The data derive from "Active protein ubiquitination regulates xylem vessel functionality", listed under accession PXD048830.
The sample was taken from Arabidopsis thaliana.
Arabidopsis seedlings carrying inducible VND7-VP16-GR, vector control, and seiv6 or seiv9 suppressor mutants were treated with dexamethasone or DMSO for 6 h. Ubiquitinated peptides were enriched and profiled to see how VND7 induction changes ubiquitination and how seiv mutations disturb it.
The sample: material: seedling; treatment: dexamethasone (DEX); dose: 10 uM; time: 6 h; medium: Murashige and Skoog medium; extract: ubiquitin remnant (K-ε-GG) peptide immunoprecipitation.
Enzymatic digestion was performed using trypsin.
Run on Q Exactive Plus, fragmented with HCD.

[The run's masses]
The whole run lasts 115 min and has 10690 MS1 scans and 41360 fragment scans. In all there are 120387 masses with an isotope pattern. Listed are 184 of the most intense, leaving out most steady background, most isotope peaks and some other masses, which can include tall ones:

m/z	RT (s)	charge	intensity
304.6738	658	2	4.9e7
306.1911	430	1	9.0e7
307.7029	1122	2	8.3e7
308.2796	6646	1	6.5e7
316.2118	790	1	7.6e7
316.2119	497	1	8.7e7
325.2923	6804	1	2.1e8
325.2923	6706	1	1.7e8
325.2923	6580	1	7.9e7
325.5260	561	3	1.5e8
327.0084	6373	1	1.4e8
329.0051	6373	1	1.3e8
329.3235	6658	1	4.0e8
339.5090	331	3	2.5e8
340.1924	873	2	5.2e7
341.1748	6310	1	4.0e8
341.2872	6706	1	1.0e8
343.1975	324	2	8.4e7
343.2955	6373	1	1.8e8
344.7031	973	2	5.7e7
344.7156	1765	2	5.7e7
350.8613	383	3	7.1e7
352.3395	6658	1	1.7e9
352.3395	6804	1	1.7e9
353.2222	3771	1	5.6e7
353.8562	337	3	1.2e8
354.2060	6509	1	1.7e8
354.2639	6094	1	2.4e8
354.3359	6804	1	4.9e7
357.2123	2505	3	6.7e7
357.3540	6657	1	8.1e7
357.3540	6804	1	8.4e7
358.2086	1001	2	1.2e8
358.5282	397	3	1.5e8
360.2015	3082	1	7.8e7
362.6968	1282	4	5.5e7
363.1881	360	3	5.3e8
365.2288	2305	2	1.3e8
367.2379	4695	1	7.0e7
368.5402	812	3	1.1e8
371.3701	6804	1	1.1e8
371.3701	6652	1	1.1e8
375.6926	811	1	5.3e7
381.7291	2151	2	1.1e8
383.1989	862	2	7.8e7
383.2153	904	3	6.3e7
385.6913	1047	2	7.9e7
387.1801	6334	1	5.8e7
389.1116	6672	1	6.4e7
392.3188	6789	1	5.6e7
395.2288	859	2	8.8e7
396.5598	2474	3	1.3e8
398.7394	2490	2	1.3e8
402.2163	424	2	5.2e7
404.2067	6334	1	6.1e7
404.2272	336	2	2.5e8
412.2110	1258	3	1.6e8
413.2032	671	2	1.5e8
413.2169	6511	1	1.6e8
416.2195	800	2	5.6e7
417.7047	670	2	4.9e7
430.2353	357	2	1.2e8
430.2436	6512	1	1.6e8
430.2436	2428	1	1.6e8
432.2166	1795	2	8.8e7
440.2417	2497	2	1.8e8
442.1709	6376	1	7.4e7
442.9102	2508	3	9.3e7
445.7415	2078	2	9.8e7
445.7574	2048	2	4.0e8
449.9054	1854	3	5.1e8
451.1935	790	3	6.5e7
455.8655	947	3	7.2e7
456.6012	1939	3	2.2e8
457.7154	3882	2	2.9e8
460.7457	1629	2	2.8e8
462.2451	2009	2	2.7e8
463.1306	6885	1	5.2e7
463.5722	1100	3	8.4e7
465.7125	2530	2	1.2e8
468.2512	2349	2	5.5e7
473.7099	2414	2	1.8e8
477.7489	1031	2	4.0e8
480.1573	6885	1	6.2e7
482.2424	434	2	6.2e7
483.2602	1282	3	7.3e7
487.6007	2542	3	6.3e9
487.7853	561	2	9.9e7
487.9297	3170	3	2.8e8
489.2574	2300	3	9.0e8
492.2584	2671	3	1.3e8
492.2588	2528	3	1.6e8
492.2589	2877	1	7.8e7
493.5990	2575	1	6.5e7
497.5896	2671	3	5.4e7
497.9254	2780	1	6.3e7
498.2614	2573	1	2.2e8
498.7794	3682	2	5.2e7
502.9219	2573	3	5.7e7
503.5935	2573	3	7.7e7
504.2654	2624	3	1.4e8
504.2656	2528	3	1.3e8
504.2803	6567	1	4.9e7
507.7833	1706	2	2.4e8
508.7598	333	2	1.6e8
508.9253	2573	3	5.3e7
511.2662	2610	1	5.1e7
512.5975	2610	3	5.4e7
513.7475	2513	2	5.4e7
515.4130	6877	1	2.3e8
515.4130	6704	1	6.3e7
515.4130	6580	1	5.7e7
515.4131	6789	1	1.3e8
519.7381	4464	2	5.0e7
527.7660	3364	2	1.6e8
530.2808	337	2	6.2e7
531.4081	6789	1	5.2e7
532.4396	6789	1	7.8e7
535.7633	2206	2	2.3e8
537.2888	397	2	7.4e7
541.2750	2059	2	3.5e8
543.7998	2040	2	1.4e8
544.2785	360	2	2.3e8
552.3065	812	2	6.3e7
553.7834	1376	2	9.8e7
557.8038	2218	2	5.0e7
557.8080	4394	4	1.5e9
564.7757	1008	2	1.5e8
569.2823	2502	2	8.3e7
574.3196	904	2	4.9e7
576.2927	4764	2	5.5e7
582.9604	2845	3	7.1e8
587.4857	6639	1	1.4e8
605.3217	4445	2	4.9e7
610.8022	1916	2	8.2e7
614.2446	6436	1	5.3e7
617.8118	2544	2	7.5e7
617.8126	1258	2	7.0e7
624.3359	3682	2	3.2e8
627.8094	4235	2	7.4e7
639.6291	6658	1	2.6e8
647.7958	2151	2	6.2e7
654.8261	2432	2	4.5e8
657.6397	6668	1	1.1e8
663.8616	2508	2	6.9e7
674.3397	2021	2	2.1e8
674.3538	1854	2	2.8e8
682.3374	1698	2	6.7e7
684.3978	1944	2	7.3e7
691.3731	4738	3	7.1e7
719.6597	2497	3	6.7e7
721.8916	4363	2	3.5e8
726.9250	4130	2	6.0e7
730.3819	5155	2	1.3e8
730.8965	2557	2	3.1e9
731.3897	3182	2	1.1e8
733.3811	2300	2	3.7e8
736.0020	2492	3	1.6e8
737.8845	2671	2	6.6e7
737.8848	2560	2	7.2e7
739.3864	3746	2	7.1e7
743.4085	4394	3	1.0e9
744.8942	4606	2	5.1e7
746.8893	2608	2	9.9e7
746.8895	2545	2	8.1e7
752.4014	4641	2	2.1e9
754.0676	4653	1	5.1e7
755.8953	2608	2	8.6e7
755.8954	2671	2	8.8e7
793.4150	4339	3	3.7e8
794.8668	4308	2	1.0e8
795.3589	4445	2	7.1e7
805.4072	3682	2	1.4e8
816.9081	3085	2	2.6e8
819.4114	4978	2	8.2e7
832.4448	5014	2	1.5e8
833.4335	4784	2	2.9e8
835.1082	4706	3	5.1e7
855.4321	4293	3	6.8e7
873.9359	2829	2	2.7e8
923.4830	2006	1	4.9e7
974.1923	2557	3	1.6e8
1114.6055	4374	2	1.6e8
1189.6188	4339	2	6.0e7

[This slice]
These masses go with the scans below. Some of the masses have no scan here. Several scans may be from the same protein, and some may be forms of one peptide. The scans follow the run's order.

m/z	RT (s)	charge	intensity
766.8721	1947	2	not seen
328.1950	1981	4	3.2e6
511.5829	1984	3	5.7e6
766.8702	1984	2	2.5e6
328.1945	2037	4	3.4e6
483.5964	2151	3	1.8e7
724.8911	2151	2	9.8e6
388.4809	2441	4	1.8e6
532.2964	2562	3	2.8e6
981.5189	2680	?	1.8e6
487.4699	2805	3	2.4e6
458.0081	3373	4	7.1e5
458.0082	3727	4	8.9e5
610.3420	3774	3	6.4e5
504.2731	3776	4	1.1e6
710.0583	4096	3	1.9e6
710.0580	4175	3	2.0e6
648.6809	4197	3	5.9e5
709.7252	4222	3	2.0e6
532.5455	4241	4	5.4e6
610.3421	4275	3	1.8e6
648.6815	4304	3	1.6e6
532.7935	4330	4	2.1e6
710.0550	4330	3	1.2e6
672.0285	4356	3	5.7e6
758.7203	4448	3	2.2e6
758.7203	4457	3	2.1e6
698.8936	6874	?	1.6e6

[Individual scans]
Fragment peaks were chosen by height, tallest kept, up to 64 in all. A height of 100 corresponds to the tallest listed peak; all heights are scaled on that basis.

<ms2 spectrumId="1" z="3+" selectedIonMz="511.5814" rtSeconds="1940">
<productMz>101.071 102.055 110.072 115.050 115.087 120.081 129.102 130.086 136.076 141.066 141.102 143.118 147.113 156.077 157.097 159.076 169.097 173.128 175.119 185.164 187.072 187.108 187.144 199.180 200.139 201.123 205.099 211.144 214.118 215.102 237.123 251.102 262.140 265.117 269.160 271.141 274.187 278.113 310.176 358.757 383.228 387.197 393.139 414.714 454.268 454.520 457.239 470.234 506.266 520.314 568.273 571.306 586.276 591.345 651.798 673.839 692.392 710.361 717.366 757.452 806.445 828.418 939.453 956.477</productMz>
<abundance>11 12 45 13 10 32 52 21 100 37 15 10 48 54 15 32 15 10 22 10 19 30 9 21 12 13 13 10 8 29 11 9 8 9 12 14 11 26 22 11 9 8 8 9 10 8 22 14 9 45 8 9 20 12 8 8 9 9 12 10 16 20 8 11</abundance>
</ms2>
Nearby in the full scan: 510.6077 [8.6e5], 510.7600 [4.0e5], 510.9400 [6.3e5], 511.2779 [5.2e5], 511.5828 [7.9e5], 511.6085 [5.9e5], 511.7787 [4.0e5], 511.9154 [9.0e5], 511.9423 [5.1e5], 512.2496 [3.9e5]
Peptide call: ADYNIQK(gg)ESTLH, confident, 99%
Source protein: Ubiquitin-NEDD8-like protein RUB2 (RUB2, Q8RUC6) (or a close relative)
Identified fragments: imm Q (101.071), imm E (102.055), imm H (110.072), imm Y (136.076), y1+ (156.077), a2+ (159.076), b2+ (187.072), y2+ (269.160), int DYN (393.139), y6++ (414.714), y4+ (457.239), y7-NH3++ (470.234), y5-H2O+ (568.273), y5+ (586.276), y10++ (673.839), y6+ (828.418), y7-NH3+ (939.453), y7+ (956.477)

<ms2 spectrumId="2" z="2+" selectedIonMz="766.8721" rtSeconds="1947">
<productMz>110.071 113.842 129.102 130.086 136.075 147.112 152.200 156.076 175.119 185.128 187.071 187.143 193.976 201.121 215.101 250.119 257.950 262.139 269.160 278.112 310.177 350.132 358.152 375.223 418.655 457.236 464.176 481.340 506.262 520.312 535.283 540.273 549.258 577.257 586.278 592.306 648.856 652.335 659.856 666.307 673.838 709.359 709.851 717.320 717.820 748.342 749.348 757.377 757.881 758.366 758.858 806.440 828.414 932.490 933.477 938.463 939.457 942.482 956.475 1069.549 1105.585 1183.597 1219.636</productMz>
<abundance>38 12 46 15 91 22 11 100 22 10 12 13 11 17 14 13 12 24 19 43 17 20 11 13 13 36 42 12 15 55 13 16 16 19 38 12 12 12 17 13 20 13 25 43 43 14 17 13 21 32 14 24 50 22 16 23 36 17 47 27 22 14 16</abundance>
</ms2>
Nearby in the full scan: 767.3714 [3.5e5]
The same neutral mass as scan 1, in a different charge state and at about the same time. Shared peaks include that scan's b2+, y1+, y2+, y4+, y5+, y6+, y7+ and y10++.
Peptide call: ADYNIQK(gg)ESTLH, confident, 99%
Source protein: Ubiquitin-NEDD8-like protein RUB2 (RUB2, Q8RUC6) (or a close relative)
Identified fragments: imm H (110.071), imm Y (136.075), y1+ (156.076), b2+ (187.071), int YN-CO (250.119), y2+ (269.160), int YN (278.112), b3+ (350.132), y4+ (457.236), b4+ (464.176), y8++ (535.283), b5+ (577.257), y5+ (586.278), y9++ (592.306), y10++ (673.838), precursor-NH3++ (758.366), y6+ (828.414), y7-H2O+ (938.463), y7-NH3+ (939.457), y7+ (956.475), y8+ (1069.549), y9+ (1183.597)

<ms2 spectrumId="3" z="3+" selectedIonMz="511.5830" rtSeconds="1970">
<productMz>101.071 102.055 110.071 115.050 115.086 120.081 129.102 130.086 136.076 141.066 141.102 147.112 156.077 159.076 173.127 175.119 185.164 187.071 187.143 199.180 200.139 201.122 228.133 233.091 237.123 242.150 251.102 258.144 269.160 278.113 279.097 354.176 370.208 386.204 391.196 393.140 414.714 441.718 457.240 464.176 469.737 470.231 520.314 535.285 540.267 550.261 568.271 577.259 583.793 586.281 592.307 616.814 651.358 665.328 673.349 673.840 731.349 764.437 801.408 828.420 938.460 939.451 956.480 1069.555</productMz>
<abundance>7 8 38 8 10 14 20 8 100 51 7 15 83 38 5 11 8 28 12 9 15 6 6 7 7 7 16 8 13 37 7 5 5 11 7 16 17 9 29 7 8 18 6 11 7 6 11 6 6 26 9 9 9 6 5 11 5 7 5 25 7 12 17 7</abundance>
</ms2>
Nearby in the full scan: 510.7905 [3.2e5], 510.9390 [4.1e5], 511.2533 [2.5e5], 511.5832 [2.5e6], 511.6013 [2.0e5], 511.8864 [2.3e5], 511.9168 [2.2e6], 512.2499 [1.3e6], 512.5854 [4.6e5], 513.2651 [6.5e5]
Same neutral mass as scan 2, at another charge and at about the same time. Recurring here: scan 2's y4+, y5+, y6+, y7+, y8+, y8++, y9++ and y10++.
Peptide call: ADYNIQK(gg)ESTLH, confident, 99%
Source protein: Ubiquitin-NEDD8-like protein RUB2 (RUB2, Q8RUC6) (or a close relative)
Identified fragments: imm Q (101.071), imm E (102.055), imm H (110.071), imm Y (136.076), y1+ (156.077), a2+ (159.076), b2+ (187.071), int NI-CO (200.139), int NI (228.133), int IQ (242.150), int DY-CO (251.102), y2+ (269.160), int YN (278.113), int DY (279.097), y3+ (370.208), int YNI (391.196), int DYN (393.140), y6++ (414.714), y4+ (457.240), b4+ (464.176), y7-H2O++ (469.737), y7-NH3++ (470.231), y8++ (535.285), y5-H2O+ (568.271), b5+ (577.259), y9-NH3++ (583.793), y5+ (586.281), y9++ (592.307), y10-NH3++ (665.328), y10++ (673.840), y11++ (731.349), y6+ (828.420), y7-H2O+ (938.460), y7-NH3+ (939.451), y7+ (956.480), y8+ (1069.555)

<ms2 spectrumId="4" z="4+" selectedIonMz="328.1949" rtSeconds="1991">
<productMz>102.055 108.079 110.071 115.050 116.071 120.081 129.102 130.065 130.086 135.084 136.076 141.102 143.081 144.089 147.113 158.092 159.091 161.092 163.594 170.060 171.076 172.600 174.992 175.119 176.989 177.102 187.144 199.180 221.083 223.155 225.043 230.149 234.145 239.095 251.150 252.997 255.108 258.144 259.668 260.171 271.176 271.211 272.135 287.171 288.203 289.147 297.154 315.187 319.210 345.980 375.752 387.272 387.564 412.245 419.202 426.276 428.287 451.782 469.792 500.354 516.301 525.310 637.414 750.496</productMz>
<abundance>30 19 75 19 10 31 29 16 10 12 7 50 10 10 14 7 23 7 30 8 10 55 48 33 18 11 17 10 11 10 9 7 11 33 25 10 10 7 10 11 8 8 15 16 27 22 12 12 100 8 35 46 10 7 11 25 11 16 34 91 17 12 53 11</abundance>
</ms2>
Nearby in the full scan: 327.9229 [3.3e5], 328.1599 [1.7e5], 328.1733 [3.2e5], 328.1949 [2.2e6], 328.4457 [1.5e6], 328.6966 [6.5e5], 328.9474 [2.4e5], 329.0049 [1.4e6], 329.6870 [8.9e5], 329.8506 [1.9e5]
Peptide call: K(gg)ESTLHLVLR, tentative, 50% / K(gg)ESTLHLVIR, tentative, 50%
I/L variants: identical fragment masses.
Source protein: Ubiquitin-NEDD8-like protein RUB2 (RUB2, Q8RUC6) (or a close relative)
Identified fragments for the first candidate: imm E (102.055), imm H (110.071), y1-NH3+ (158.092), y1+ (175.119), int LH-CO (223.155), int LH (251.150), y2-NH3+ (271.176), y2+ (288.203), y5++ (319.210), y6++ (375.752), y3+ (387.272), y7++ (426.276), y8++ (469.792), y4+ (500.354), y9-H2O++ (525.310), y5+ (637.414), y6+ (750.496)

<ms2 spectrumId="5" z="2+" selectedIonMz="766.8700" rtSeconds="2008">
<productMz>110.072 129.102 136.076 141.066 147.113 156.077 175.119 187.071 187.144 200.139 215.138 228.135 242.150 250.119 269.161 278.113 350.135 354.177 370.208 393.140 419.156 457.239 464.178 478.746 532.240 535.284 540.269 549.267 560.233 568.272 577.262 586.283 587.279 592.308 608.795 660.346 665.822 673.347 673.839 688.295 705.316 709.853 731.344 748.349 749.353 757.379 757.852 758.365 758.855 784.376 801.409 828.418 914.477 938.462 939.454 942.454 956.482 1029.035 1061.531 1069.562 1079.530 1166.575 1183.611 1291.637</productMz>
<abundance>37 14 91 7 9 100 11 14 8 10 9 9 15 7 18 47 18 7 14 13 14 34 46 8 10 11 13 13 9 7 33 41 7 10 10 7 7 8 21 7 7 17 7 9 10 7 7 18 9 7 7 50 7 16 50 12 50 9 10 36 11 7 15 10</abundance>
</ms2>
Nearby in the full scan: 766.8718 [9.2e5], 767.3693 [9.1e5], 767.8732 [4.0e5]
Same neutral mass as scan 3, in a different charge state. Shared peaks include scan 3's y5+, y6+, y7+, y8+, y8++, y9++, y10++ and y11++.
Peptide call: ADYNIQK(gg)ESTLH, confident, 99%
Source protein: Ubiquitin-NEDD8-like protein RUB2 (RUB2, Q8RUC6) (or a close relative)
Identified fragments: imm H (110.072), imm Y (136.076), y1+ (156.077), b2+ (187.071), int TL-CO (187.144), int NI-CO (200.139), int TL (215.138), int NI (228.135), int IQ (242.150), int YN-CO (250.119), y2+ (269.161), int YN (278.113), b3+ (350.135), y3+ (370.208), int DYN (393.140), y4+ (457.239), b4+ (464.178), y7++ (478.746), y8++ (535.284), a5+ (549.267), b5-NH3+ (560.233), y5-H2O+ (568.272), b5+ (577.262), y5+ (586.283), int QK(gg)ES (587.279), y9++ (592.308), y10++ (673.839), b6-NH3+ (688.295), b6+ (705.316), y11++ (731.344), precursor-NH3++ (758.365), y6+ (828.418), y7-H2O+ (938.462), y7-NH3+ (939.454), y7+ (956.482), y8+ (1069.562), y9-NH3+ (1166.575), y9+ (1183.611)

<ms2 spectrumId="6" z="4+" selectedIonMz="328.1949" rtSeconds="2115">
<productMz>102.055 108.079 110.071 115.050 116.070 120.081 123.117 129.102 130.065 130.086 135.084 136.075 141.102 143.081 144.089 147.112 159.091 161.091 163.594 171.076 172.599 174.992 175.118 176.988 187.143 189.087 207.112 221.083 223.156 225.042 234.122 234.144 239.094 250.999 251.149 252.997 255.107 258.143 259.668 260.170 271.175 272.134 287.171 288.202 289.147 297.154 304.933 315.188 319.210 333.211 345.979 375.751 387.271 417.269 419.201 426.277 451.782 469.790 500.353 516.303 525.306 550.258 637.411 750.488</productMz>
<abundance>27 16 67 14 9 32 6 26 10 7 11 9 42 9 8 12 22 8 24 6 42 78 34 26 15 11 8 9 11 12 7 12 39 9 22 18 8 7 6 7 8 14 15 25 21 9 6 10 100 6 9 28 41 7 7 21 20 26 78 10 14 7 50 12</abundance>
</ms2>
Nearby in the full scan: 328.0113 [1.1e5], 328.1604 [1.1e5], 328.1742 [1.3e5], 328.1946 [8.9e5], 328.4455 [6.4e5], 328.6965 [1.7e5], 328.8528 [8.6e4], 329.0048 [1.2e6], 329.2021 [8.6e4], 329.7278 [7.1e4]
Peptide call: K(gg)ESTLHLVLR, tentative, 50% / K(gg)ESTLHLVIR, tentative, 50%
I/L variants: identical fragment masses.
Source protein: Ubiquitin-NEDD8-like protein RUB2 (RUB2, Q8RUC6) (or a close relative)
Identified fragments for the first candidate: imm E (102.055), imm H (110.071), y1+ (175.118), y2-NH3+ (271.175), y2+ (288.202), y5++ (319.210), y6++ (375.751), y3+ (387.271), y7-H2O++ (417.269), y7++ (426.277), y8++ (469.790), y4+ (500.353), y9-H2O++ (525.306), y5+ (637.411)

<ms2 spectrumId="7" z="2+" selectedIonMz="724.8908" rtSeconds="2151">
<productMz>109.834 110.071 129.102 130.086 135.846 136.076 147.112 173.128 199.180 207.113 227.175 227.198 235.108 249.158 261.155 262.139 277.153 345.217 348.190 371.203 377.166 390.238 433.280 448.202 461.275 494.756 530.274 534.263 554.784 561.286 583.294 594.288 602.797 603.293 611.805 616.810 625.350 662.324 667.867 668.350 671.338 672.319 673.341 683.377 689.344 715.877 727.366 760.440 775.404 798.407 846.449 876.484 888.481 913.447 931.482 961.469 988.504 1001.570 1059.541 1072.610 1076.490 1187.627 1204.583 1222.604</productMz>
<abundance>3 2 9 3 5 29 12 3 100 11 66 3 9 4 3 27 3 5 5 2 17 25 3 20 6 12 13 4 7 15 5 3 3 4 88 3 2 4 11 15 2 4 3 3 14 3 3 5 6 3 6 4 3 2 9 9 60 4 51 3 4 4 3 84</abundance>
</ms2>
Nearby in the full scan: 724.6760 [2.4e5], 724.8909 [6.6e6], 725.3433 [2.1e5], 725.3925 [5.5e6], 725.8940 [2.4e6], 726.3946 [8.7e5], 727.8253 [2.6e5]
Peptide call: LIYAGK(gg)QLADDK, confident, 99%
Source protein: Ubiquitin-NEDD8-like protein RUB2 (RUB2, Q8RUC6) (or a close relative)
Identified fragments: y1-H2O+ (129.102), y1-NH3+ (130.086), imm Y (136.076), y1+ (147.112), a2+ (199.180), int YA-CO (207.113), b2+ (227.175), int YA (235.108), int IY-CO (249.158), y2+ (262.139), int IY (277.153), int IYA (348.190), int K(gg)Q (371.203), y3+ (377.166), b3+ (390.238), a4+ (433.280), y4+ (448.202), b4+ (461.275), y8++ (494.756), y9++ (530.274), int YAGK(gg) (534.263), y5+ (561.286), y10-H2O++ (602.797), y10-NH3++ (603.293), y10++ (611.805), y11++ (668.350), y6-H2O+ (671.338), y6-NH3+ (672.319), y6+ (689.344), b6+ (760.440), y7+ (931.482), y8+ (988.504), b8+ (1001.570), y9+ (1059.541), b9+ (1072.610), y10-H2O+ (1204.583), y10+ (1222.604)

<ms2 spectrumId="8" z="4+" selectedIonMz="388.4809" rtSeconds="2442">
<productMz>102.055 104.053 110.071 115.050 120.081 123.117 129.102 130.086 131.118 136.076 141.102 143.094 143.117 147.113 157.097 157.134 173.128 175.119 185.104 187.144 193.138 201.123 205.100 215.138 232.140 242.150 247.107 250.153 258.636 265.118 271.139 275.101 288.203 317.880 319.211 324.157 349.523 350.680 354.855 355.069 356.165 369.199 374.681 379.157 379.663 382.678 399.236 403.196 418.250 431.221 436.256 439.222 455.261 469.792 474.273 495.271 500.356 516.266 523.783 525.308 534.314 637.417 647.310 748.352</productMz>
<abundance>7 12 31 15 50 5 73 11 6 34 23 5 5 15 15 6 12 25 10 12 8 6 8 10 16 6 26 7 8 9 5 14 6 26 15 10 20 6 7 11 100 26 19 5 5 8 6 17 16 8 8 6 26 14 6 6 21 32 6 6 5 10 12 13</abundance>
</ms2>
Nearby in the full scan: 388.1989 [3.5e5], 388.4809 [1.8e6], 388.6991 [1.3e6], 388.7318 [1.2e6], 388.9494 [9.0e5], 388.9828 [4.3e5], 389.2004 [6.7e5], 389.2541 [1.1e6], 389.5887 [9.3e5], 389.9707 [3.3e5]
Peptide call: IQK(gg)ESTLHLVLR, tentative, 45% / IQK(gg)ESTLHLVIR, tentative, 45%
I/L variants: identical fragment masses.
Source protein: Ubiquitin-NEDD8-like protein RUB2 (RUB2, Q8RUC6) (or a close relative)
Identified fragments for the first candidate: imm E (102.055), imm H (110.071), y1+ (175.119), b2+ (242.150), y2+ (288.203), y5++ (319.211), y8++ (469.792), y4+ (500.356), y9-H2O++ (525.308), y9++ (534.314), y5+ (637.417)

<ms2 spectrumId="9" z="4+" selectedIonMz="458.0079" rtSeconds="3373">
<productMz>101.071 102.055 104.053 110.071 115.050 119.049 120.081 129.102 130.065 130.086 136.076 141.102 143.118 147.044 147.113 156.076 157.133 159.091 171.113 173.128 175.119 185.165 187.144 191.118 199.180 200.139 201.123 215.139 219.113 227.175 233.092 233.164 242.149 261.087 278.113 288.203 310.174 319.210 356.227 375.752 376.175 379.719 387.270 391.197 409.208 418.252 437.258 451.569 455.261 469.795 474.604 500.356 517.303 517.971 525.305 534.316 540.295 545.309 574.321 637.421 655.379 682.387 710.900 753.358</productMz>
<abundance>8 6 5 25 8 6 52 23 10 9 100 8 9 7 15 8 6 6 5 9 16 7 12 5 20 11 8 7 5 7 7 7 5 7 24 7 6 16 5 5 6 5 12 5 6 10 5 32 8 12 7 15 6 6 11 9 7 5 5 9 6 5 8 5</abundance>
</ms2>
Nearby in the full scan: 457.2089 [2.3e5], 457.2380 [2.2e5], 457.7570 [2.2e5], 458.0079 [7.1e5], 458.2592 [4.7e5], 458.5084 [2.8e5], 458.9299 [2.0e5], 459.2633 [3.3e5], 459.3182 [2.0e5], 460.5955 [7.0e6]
Peptide call: YDIQK(gg)ESTLHLVLR, fairly confident, 90%
Source protein: Ubiquitin-NEDD8-like protein RUB2 (RUB2, Q8RUC6) (or a close relative)
Identified fragments: imm Q (101.071), imm E (102.055), imm H (110.071), imm Y (136.076), y1+ (175.119), b2-H2O+ (261.087), y2+ (288.203), y5++ (319.210), y6++ (375.752), y3+ (387.270), y10+++ (437.258), y8++ (469.795), y4+ (500.356), y9-H2O++ (525.305), y9++ (534.316), y5+ (637.421), y10++ (655.379), y11-NH3++ (710.900)

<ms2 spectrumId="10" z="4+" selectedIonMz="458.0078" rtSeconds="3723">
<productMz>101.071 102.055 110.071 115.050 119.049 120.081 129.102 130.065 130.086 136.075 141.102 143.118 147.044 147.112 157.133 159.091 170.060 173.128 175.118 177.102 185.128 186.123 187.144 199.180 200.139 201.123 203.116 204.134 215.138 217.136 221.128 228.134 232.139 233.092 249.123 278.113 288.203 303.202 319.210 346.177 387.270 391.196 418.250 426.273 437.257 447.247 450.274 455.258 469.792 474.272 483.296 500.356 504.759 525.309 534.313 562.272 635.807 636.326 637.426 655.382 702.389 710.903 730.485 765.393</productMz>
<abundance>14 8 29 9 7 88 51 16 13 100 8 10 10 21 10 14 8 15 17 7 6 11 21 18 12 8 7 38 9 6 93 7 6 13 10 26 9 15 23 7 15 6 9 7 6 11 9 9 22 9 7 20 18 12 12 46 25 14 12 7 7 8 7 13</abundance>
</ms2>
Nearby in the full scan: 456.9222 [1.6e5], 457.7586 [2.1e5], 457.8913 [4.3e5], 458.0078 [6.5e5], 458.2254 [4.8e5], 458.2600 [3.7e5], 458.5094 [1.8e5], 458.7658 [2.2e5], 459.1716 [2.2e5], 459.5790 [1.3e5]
The same precursor as scan 9, but 6 min later. The peaks in common include that scan's y2+, y3+, y4+, y5++, y8++, y9++, y10++ and y10+++.
Peptide call: YDIQK(gg)ESTLHLVLR, fairly confident, 90%
Source protein: Ubiquitin-NEDD8-like protein RUB2 (RUB2, Q8RUC6) (or a close relative)
Identified fragments: imm Q (101.071), imm E (102.055), imm H (110.071), imm Y (136.075), y1+ (175.118), y2+ (288.203), y5++ (319.210), y3+ (387.270), y7++ (426.273), y10+++ (437.257), y8++ (469.792), y4+ (500.356), y9-H2O++ (525.309), y9++ (534.313), y10++ (655.382), y11-NH3++ (710.903)

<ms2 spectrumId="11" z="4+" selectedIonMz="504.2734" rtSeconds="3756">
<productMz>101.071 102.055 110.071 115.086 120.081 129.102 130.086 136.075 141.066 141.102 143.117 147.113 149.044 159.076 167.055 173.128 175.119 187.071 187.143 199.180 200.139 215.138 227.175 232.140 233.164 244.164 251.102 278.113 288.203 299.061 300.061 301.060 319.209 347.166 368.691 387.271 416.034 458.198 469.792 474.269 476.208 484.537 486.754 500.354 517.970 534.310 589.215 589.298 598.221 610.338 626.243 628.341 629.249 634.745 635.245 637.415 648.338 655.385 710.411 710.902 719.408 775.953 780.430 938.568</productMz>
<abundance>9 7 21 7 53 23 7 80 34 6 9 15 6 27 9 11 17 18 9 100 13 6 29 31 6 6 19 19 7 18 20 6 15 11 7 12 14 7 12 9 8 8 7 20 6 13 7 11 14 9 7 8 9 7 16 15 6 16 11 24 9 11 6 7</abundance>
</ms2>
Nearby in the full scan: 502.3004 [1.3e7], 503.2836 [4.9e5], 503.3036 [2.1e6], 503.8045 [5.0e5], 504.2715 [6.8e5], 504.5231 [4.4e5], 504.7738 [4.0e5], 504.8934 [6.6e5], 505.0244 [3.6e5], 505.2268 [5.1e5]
Peptide call: ADYNIQK(gg)ESTLHLVLR, tentative, 50% / ADYNIQK(gg)ESTLHLVIR, tentative, 50%
I/L variants: identical fragment masses.
Source protein: Ubiquitin-NEDD8-like protein RUB2 (RUB2, Q8RUC6) (or a close relative)
Identified fragments for the first candidate: imm Q (101.071), imm E (102.055), imm H (110.071), imm Y (136.075), a2+ (159.076), y1+ (175.119), b2+ (187.071), y2+ (288.203), y5++ (319.209), y3+ (387.271), y8++ (469.792), y4+ (500.354), y9++ (534.310), y5+ (637.415), y10++ (655.385), y11-H2O++ (710.411), y11-NH3++ (710.902), y11++ (719.408), y12++ (775.953), y8+ (938.568)

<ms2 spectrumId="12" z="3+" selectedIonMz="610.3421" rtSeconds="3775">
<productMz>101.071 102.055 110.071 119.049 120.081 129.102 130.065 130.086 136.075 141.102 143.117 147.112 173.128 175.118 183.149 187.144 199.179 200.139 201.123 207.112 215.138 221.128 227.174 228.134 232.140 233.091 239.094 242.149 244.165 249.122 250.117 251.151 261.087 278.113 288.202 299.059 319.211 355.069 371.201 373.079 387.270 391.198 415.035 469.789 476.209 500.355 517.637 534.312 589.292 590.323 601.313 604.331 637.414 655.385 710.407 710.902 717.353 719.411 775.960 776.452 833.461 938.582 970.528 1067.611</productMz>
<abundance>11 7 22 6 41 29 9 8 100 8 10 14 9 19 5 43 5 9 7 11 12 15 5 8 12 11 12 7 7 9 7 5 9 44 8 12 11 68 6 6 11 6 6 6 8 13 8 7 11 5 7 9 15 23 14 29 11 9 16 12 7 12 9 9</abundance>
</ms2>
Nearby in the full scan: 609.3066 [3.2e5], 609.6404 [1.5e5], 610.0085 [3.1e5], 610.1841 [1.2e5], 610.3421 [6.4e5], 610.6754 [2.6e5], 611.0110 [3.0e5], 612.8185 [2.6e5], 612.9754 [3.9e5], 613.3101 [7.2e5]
The same neutral mass as scan 9, in a different charge state, but 7 min later. Shared peaks include scan 9's y2+, y3+, y4+, y5+, y5++, y8++, y9++ and y10++.
Peptide call: YDIQK(gg)ESTLHLVLR, fairly confident, 90%
Source protein: Ubiquitin-NEDD8-like protein RUB2 (RUB2, Q8RUC6) (or a close relative)
Identified fragments: imm Q (101.071), imm E (102.055), imm H (110.071), imm Y (136.075), y1+ (175.118), b2-H2O+ (261.087), y2+ (288.202), y5++ (319.211), y3+ (387.270), y8++ (469.789), y4+ (500.355), y12+++ (517.637), y9++ (534.312), precursor-H2O+++ (604.331), y5+ (637.414), y10++ (655.385), y11-H2O++ (710.407), y11-NH3++ (710.902), y11++ (719.411), y12++ (775.960), y13++ (833.461), y8+ (938.582), y9+ (1067.611)

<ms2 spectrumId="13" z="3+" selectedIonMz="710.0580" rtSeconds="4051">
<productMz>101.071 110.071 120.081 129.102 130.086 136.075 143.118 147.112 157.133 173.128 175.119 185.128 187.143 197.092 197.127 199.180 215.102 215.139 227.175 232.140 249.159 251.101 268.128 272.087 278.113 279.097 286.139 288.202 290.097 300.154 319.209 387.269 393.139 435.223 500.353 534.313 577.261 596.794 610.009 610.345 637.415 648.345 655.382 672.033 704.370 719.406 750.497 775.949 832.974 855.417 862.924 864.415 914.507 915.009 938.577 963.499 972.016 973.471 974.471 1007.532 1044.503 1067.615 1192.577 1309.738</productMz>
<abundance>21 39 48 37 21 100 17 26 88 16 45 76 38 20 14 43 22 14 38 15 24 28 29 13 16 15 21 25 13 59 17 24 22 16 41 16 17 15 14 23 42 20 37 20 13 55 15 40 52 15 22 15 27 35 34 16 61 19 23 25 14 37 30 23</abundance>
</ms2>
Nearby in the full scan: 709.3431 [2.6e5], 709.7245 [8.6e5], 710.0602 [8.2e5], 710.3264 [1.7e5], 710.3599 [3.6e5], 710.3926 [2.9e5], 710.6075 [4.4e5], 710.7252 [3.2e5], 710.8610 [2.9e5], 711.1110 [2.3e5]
Compared with scan 12, this peptide measures about 299.15 Da heavier. Recurring here: scan 12's y5+, y5++, y8+, y9+, y9++, y10++, y11++ and y12++.
Peptide call: LADYDIQK(gg)ESTLHLVLR, fairly confident, 90%
Source protein: Ubiquitin-NEDD8-like protein RUB2 (RUB2, Q8RUC6) (or a close relative)
Identified fragments: imm Q (101.071), imm H (110.071), imm Y (136.075), a2+ (157.133), y1+ (175.119), b2+ (185.128), int TL-CO (187.143), int TL-H2O (197.127), int TL (215.139), int DY-CO (251.101), int DY (279.097), y2+ (288.202), b3+ (300.154), y5++ (319.209), y3+ (387.269), y4+ (500.353), y9++ (534.313), y5+ (637.415), y10++ (655.382), precursor-NH3+++ (704.370), y11++ (719.406), y6+ (750.497), y12++ (775.949), b14-NH3++ (862.924), y8+ (938.577), y15-H2O++ (963.499), b8-NH3+ (1044.503), y9+ (1067.615), y10+ (1309.738)

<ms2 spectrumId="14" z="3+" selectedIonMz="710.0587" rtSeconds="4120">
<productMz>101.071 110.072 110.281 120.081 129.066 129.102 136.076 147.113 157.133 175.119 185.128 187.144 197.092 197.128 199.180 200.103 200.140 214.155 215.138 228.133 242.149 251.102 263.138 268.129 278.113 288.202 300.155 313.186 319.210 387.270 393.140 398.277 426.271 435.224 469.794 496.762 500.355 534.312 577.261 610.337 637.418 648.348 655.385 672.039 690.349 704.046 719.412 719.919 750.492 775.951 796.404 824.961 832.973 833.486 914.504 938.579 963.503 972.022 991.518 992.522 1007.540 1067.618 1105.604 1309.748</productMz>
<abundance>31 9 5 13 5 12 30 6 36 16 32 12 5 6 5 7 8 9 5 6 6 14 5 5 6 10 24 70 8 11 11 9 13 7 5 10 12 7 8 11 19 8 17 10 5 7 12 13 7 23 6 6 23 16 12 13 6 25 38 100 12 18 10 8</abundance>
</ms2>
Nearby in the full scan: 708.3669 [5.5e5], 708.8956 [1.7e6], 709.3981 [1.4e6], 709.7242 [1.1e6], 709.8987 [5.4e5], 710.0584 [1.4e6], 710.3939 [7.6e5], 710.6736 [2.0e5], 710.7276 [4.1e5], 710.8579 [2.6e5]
Same precursor as scan 13. Recurring here: that scan's y6+, y8+, y9+, y9++, y10+, y10++, y11++ and y12++.
Peptide call: LADYDIQK(gg)ESTLHLVLR, fairly confident, 90%
Source protein: Ubiquitin-NEDD8-like protein RUB2 (RUB2, Q8RUC6) (or a close relative)
Identified fragments: imm Q (101.071), imm H (110.072), imm Y (136.076), a2+ (157.133), y1+ (175.119), b2+ (185.128), y2+ (288.202), b3+ (300.155), y5++ (319.210), y3+ (387.270), y7++ (426.271), y8++ (469.794), y4+ (500.355), y9++ (534.312), y14+++ (610.337), y5+ (637.418), y10++ (655.385), precursor-H2O+++ (704.046), y11++ (719.412), y11++ M+1 (719.919), y6+ (750.492), y12++ (775.951), y13-NH3++ (824.961), y8+ (938.579), y15-H2O++ (963.503), y9+ (1067.618), y10+ (1309.748)

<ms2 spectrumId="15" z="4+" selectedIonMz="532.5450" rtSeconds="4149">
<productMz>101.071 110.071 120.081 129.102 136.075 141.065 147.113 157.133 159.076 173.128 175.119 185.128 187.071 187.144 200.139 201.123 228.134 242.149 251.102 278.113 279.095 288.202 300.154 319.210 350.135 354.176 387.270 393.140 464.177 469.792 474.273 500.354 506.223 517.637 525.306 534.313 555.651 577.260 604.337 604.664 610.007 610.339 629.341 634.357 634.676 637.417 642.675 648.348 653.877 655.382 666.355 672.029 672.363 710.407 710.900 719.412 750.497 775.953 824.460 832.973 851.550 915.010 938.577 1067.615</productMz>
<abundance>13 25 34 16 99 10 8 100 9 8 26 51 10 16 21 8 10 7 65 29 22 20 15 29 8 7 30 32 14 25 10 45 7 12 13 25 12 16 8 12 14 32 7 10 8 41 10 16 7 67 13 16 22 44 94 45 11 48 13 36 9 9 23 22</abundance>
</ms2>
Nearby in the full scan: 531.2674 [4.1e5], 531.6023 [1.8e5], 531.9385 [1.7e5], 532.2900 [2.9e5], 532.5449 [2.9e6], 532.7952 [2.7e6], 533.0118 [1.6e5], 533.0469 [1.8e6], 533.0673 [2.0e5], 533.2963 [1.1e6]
Peptide call: LADYNIQK(gg)ESTLHLVLR, tentative, 50% / LADYNIQK(gg)ESTLHLVIR, tentative, 50%
I/L variants: identical fragment masses.
Source protein: Ubiquitin-NEDD8-like protein RUB2 (RUB2, Q8RUC6) (or a close relative)
Identified fragments for the first candidate: imm Q (101.071), imm H (110.071), imm Y (136.075), a2+ (157.133), int AD-CO (159.076), y1+ (175.119), b2+ (185.128), int AD (187.071), int NI-CO (200.139), int NI (228.134), int IQ (242.149), int DY-CO (251.102), int YN (278.113), int DY (279.095), y2+ (288.202), b3+ (300.154), y5++ (319.210), int ADY (350.135), y3+ (387.270), int DYN (393.140), int ADYN (464.177), y8++ (469.792), y4+ (500.354), int DYNI (506.223), y12+++ (517.637), y9-H2O++ (525.306), y9++ (534.313), y13+++ (555.651), b5+ (577.260), y14+++ (610.007), y5+ (637.417), y15+++ (648.348), y10++ (655.382), y16+++ (672.029), y16+++ M+1 (672.363), y11-H2O++ (710.407), y11-NH3++ (710.900), y11++ (719.412), y6+ (750.497), y12++ (775.953), y13-NH3++ (824.460), y13++ (832.973), y7+ (851.550), y8+ (938.577), y9+ (1067.615)

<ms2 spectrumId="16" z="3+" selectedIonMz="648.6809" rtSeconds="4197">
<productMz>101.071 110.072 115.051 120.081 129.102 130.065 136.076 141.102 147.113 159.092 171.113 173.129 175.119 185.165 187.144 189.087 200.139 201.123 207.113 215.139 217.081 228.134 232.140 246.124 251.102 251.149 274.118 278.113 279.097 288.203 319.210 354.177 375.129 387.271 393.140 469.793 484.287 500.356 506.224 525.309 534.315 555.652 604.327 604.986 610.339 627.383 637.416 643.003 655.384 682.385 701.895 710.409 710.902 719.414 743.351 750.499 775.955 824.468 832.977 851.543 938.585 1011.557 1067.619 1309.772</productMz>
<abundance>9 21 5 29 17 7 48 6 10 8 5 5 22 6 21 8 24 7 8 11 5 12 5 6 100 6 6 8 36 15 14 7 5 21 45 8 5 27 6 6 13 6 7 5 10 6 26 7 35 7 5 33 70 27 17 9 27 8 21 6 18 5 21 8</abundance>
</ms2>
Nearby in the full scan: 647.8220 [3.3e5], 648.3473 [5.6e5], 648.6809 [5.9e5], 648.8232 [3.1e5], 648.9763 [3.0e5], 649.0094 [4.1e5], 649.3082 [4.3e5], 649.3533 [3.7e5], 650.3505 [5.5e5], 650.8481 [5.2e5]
Against scan 12, this peptide measures about 115.02 Da heavier. Shared peaks include that scan's y5++, y8+, y8++, y9+, y9++, y10++, y11++ and y12++.
Peptide call: DYDIQK(gg)ESTLHLVLR, confident, 99%
Source protein: Ubiquitin-NEDD8-like protein RUB2 (RUB2, Q8RUC6) (or a close relative)
Identified fragments: imm Q (101.071), imm H (110.072), imm Y (136.076), y1+ (175.119), int TL-CO (187.144), int ST (189.087), int TL (215.139), int ES (217.081), a2+ (251.102), int LH (251.149), b2+ (279.097), y2+ (288.203), y5++ (319.210), y3+ (387.271), y8++ (469.793), int IQK(gg) (484.287), y4+ (500.356), y9-H2O++ (525.309), y9++ (534.315), y14+++ (610.339), y5+ (637.416), precursor-NH3+++ (643.003), y10++ (655.384), y11-H2O++ (710.409), y11-NH3++ (710.902), y11++ (719.414), y6+ (750.499), y12++ (775.955), y13-H2O++ (824.468), y7+ (851.543), y8+ (938.585), y9+ (1067.619), y10+ (1309.772)

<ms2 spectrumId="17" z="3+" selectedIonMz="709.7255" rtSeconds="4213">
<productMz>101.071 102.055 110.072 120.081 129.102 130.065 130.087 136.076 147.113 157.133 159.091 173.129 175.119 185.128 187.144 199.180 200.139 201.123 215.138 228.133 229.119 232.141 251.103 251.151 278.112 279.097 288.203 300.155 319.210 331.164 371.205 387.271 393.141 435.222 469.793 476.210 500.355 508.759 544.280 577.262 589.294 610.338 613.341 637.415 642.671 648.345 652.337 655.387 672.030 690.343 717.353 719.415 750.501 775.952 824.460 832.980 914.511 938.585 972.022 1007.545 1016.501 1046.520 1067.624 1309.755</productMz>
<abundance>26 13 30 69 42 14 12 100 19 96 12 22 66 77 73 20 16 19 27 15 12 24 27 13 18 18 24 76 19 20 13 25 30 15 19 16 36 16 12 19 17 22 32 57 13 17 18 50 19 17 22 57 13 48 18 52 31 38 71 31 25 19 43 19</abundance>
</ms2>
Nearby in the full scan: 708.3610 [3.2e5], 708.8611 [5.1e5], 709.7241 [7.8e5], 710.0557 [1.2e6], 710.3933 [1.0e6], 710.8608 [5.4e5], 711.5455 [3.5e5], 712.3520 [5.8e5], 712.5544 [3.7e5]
Peptide call: LADYNIQK(gg)ESTLHLVLR, tentative, 50% / LADYNIQK(gg)ESTLHLVIR, tentative, 50%
I/L variants: identical fragment masses.
Source protein: Ubiquitin-NEDD8-like protein RUB2 (RUB2, Q8RUC6) (or a close relative)
Identified fragments for the first candidate: imm Q (101.071), imm E (102.055), imm H (110.072), imm Y (136.076), a2+ (157.133), y1+ (175.119), b2+ (185.128), int TL-CO (187.144), int NI-CO (200.139), int TL (215.138), int NI (228.133), int DY-CO (251.103), int LH (251.151), int YN (278.112), int DY (279.097), y2+ (288.203), b3+ (300.155), y5++ (319.210), int QK(gg) (371.205), y3+ (387.271), int DYN (393.141), y8++ (469.793), y4+ (500.355), b5+ (577.262), y5+ (637.415), y10++ (655.387), y16+++ (672.030), b6+ (690.343), y11++ (719.415), y6+ (750.501), y12++ (775.952), y13-NH3++ (824.460), y13++ (832.980), y14++ (914.511), y8+ (938.585), y15++ (972.022), y16++ (1007.545), y9+ (1067.624), y10+ (1309.755)

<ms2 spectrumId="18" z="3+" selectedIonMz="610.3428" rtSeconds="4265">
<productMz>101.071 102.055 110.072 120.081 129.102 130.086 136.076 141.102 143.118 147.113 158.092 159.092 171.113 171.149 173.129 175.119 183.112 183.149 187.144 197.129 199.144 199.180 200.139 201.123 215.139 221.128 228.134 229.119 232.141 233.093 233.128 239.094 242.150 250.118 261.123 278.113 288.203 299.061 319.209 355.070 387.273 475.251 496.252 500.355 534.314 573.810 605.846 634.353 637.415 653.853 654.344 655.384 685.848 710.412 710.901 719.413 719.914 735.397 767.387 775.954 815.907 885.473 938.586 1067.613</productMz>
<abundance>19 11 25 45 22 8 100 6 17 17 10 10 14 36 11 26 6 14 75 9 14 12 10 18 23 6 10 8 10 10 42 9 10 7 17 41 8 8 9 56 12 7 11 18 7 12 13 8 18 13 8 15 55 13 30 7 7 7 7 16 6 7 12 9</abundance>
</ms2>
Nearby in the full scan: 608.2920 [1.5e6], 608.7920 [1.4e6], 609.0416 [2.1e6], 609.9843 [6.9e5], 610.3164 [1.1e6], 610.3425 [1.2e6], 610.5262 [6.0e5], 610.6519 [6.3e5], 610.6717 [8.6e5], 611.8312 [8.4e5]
Same precursor as scan 12, but 8 min later. Shared peaks include that scan's y5+, y5++, y8+, y9+, y9++, y10++, y11++ and y12++.
Peptide call: YDIQK(gg)ESTLHLVLR, fairly confident, 90%
Source protein: Ubiquitin-NEDD8-like protein RUB2 (RUB2, Q8RUC6) (or a close relative)
Identified fragments: imm Q (101.071), imm E (102.055), imm H (110.072), imm Y (136.076), y1-NH3+ (158.092), y1+ (175.119), y2+ (288.203), y5++ (319.209), y3+ (387.273), y4+ (500.355), y9++ (534.314), y5+ (637.415), y10++ (655.384), y11-H2O++ (710.412), y11-NH3++ (710.901), y11++ (719.413), y11++ M+1 (719.914), y12++ (775.954), y8+ (938.586), y9+ (1067.613)

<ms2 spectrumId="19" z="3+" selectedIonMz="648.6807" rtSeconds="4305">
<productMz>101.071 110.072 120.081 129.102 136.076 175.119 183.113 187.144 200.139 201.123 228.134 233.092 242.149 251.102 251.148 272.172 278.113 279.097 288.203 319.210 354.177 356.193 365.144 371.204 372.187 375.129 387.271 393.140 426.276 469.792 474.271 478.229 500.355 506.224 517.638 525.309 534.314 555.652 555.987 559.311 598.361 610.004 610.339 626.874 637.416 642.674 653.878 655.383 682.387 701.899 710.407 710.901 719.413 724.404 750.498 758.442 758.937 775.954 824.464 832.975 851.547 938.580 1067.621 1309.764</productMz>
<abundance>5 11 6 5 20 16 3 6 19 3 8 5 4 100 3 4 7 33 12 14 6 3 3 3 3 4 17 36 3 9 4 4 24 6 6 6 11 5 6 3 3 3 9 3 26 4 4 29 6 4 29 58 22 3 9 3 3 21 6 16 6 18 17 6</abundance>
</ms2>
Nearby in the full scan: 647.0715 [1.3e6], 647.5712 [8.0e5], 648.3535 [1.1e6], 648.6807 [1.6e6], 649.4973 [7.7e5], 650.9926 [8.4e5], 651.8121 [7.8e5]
The same precursor as scan 16, but 2 min later. The peaks in common include that scan's y8++, y9+, y9++, y10+, y10++, y11++, y12++ and y14+++.
Peptide call: DYDIQK(gg)ESTLHLVLR, confident, 99%
Source protein: Ubiquitin-NEDD8-like protein RUB2 (RUB2, Q8RUC6) (or a close relative)
Identified fragments: imm Q (101.071), imm H (110.072), imm Y (136.076), y1+ (175.119), int IQ (242.149), a2+ (251.102), int LH (251.148), b2+ (279.097), y2+ (288.203), y5++ (319.210), int K(gg)E-H2O (354.177), int QK(gg) (371.204), int K(gg)E (372.187), y3+ (387.271), y7++ (426.276), y8++ (469.792), y4+ (500.355), y12+++ (517.638), y9-H2O++ (525.309), y9++ (534.314), y14+++ (610.339), y5+ (637.416), precursor-H2O+++ (642.674), y10++ (655.383), y11-H2O++ (710.407), y11-NH3++ (710.901), y11++ (719.413), y6+ (750.498), y12++ (775.954), y13-H2O++ (824.464), y7+ (851.547), y8+ (938.580), y9+ (1067.621), y10+ (1309.764)

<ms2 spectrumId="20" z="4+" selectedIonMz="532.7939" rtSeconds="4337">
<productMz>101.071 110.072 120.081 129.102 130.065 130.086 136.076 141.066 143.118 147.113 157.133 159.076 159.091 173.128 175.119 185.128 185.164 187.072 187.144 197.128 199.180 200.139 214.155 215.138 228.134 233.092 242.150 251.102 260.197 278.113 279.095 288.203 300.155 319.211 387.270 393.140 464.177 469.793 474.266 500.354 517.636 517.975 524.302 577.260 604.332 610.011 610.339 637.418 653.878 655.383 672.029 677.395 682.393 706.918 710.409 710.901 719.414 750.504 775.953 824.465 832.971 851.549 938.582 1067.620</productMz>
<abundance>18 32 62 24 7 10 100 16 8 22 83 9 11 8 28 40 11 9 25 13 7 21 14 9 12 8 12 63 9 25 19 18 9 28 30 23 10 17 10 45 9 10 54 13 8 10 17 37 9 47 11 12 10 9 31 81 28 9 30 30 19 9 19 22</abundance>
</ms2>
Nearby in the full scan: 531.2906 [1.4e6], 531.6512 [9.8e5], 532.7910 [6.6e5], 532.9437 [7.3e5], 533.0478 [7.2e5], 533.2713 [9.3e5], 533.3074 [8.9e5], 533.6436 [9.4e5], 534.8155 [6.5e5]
The same neutral mass as scan 13, at another charge, but 5 min later. Shared peaks include scan 13's y5+, y5++, y6+, y8+, y9+, y10++, y11++ and y12++.
Peptide call: LADYDIQK(gg)ESTLHLVLR, confident, 99%
Source protein: Ubiquitin-NEDD8-like protein RUB2 (RUB2, Q8RUC6) (or a close relative)
Identified fragments: imm Q (101.071), imm H (110.072), imm Y (136.076), a2+ (157.133), int AD-CO (159.076), y1+ (175.119), b2+ (185.128), int AD (187.072), int TL-CO (187.144), int TL-H2O (197.128), int IQ-CO (214.155), int TL (215.138), int IQ (242.150), int DY-CO (251.102), int DY (279.095), y2+ (288.203), b3+ (300.155), y5++ (319.211), y3+ (387.270), y8++ (469.793), y4+ (500.354), y12+++ (517.636), y12+++ M+1 (517.975), y14+++ (610.339), y5+ (637.418), y10++ (655.383), y11-H2O++ (710.409), y11-NH3++ (710.901), y11++ (719.414), y6+ (750.504), y12++ (775.953), y13-H2O++ (824.465), y7+ (851.549), y8+ (938.582), y9+ (1067.620)

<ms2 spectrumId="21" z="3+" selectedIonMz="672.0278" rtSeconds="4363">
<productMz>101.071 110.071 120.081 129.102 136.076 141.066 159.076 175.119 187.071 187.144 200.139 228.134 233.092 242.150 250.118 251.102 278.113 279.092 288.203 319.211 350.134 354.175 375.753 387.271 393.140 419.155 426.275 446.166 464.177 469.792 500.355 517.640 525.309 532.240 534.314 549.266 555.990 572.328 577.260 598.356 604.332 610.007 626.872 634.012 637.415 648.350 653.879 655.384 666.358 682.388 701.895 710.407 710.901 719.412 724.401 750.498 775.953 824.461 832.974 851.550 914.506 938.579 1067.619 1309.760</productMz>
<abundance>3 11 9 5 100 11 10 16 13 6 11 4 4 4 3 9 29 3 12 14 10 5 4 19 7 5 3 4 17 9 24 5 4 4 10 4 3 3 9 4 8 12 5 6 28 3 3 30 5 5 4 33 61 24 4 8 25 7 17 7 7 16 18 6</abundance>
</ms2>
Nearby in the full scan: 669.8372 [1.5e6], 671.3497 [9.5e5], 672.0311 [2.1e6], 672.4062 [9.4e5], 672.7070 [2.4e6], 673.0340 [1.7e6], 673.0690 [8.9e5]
Peptide call: ADYNIQK(gg)ESTLHLVLR, tentative, 50% / ADYNIQK(gg)ESTLHLVIR, tentative, 50%
I/L variants: identical fragment masses.
Source protein: Ubiquitin-NEDD8-like protein RUB2 (RUB2, Q8RUC6) (or a close relative)
Identified fragments for the first candidate: imm Q (101.071), imm H (110.071), imm Y (136.076), a2+ (159.076), y1+ (175.119), b2+ (187.071), int NI-CO (200.139), int NI (228.134), int IQ (242.150), int YN-CO (250.118), int YN (278.113), y2+ (288.203), y5++ (319.211), b3+ (350.134), y6++ (375.753), y3+ (387.271), int DYN (393.140), y7++ (426.275), b4-H2O+ (446.166), b4+ (464.177), y8++ (469.792), y4+ (500.355), y9-H2O++ (525.309), y9++ (534.314), a5+ (549.266), b5+ (577.260), y14+++ (610.007), y5+ (637.415), y15+++ (648.350), y10++ (655.384), precursor-NH3+++ (666.358), y11-H2O++ (710.407), y11-NH3++ (710.901), y11++ (719.412), y6+ (750.498), y12++ (775.953), y13-NH3++ (824.461), y13++ (832.974), y7+ (851.550), y14++ (914.506), y8+ (938.579), y9+ (1067.619), y10+ (1309.760)

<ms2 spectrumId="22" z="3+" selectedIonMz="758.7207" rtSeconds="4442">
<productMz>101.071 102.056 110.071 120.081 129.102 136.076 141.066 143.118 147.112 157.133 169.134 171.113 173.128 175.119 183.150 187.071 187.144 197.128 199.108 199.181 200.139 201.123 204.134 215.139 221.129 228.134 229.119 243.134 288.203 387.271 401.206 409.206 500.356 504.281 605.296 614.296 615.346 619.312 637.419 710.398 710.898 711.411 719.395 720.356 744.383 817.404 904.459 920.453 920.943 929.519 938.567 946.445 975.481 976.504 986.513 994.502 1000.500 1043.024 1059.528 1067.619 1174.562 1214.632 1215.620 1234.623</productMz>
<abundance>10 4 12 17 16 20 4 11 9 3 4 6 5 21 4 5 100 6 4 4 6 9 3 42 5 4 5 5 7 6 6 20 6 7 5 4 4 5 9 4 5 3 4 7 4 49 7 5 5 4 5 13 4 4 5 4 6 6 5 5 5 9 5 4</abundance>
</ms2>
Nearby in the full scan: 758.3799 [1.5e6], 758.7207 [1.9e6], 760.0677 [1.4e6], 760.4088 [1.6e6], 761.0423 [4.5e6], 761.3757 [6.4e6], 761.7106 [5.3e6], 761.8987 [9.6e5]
Peptide call: TLTGK(gg)EIEIDIEPTDTIDR as its M+1 isotope, confident, 99%
Source protein: Ubiquitin-NEDD8-like protein RUB2 (RUB2, Q8RUC6) (or a close relative)
Identified fragments: imm E (102.056), int PT-CO (171.113), y1+ (175.119), a2+ (187.144), b2-H2O+ (197.128), int PT (199.108), int ID-CO (201.123), b2+ (215.139), int ID (229.119), int EI (243.134), y7++ (409.206), y4+ (504.281), b5+ (615.346), y5+ (619.312), y6+ (720.356), b6+ (744.383), y7+ (817.404), y8+ (946.445), b8+ (986.513), y9+ (1059.528), y10+ (1174.562), b10+ (1214.632)

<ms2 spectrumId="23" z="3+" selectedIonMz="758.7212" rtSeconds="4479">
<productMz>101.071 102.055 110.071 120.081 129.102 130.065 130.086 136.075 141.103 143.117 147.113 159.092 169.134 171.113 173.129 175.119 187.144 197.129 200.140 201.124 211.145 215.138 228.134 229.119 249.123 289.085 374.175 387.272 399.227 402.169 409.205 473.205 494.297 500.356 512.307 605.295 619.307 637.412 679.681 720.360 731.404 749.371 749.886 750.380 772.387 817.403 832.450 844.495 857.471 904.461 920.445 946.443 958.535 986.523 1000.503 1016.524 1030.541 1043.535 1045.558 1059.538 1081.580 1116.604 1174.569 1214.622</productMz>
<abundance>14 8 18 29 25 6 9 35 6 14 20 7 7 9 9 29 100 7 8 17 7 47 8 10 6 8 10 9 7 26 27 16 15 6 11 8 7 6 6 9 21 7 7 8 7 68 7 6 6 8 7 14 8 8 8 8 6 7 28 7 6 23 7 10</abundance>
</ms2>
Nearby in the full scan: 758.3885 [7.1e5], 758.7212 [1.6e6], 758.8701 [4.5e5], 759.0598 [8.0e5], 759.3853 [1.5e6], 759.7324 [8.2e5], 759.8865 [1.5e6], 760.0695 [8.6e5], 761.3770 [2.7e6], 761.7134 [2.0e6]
Peptide call: TLTGK(gg)EIEIDIEPTDTIDR as its M+1 isotope, confident, 99%
Source protein: Ubiquitin-NEDD8-like protein RUB2 (RUB2, Q8RUC6) (or a close relative)
Identified fragments: imm E (102.055), y1+ (175.119), a2+ (187.144), b2-H2O+ (197.129), b2+ (215.138), y7++ (409.205), y5+ (619.307), y6+ (720.360), y7+ (817.403), b7+ (857.471), y8+ (946.443), b8+ (986.523), y9+ (1059.538), b9-H2O+ (1081.580), y10+ (1174.569), b10+ (1214.622)

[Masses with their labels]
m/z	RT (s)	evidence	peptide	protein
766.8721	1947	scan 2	ADYNIQK(gg)ESTLH	RUB2 (or a close relative)
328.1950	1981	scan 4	K(gg)ESTLHLVLR (I or L uncertain)	RUB2 (or a close relative)
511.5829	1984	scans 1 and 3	ADYNIQK(gg)ESTLH	RUB2 (or a close relative)
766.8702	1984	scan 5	ADYNIQK(gg)ESTLH	RUB2 (or a close relative)
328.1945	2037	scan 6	K(gg)ESTLHLVLR (I or L uncertain)	RUB2 (or a close relative)
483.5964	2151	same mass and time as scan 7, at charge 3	LIYAGK(gg)QLADDK	RUB2 (or a close relative)
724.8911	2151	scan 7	LIYAGK(gg)QLADDK	RUB2 (or a close relative)
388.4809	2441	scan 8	IQK(gg)ESTLHLVLR (I or L uncertain)	RUB2 (or a close relative)
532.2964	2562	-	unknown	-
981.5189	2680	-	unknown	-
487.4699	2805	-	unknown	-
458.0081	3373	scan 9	YDIQK(gg)ESTLHLVLR	RUB2 (or a close relative)
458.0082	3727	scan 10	YDIQK(gg)ESTLHLVLR	RUB2 (or a close relative)
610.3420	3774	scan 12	YDIQK(gg)ESTLHLVLR	RUB2 (or a close relative)
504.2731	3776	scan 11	ADYNIQK(gg)ESTLHLVLR (I or L uncertain)	RUB2 (or a close relative)
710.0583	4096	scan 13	LADYDIQK(gg)ESTLHLVLR	RUB2 (or a close relative)
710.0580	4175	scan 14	LADYDIQK(gg)ESTLHLVLR	RUB2 (or a close relative)
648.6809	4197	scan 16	DYDIQK(gg)ESTLHLVLR	RUB2 (or a close relative)
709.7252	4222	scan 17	LADYNIQK(gg)ESTLHLVLR (I or L uncertain)	RUB2 (or a close relative)
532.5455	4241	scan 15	LADYNIQK(gg)ESTLHLVLR (I or L uncertain)	RUB2 (or a close relative)
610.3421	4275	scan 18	YDIQK(gg)ESTLHLVLR	RUB2 (or a close relative)
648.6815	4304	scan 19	DYDIQK(gg)ESTLHLVLR	RUB2 (or a close relative)
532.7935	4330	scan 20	LADYDIQK(gg)ESTLHLVLR	RUB2 (or a close relative)
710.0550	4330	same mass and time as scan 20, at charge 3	LADYDIQK(gg)ESTLHLVLR	RUB2 (or a close relative)
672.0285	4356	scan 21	ADYNIQK(gg)ESTLHLVLR (I or L uncertain)	RUB2 (or a close relative)
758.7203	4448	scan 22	TLTGK(gg)EIEIDIEPTDTIDR as its M+1 isotope	RUB2 (or a close relative)
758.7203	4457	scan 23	TLTGK(gg)EIEIDIEPTDTIDR as its M+1 isotope	RUB2 (or a close relative)
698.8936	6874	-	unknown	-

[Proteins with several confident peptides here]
- Scans 1, 2, 3, 4, 5, 6, 7, 8, 9, 10, 11, 12, 13, 14, 15, 16, 17, 18, 19, 20, 21, 22 and 23: 10 peptides of Ubiquitin-NEDD8-like protein RUB2 (RUB2, Q8RUC6). These scans cover residues 56-72, 83-101 and 119-130 of its 154 residues. Each could also come from a close relative.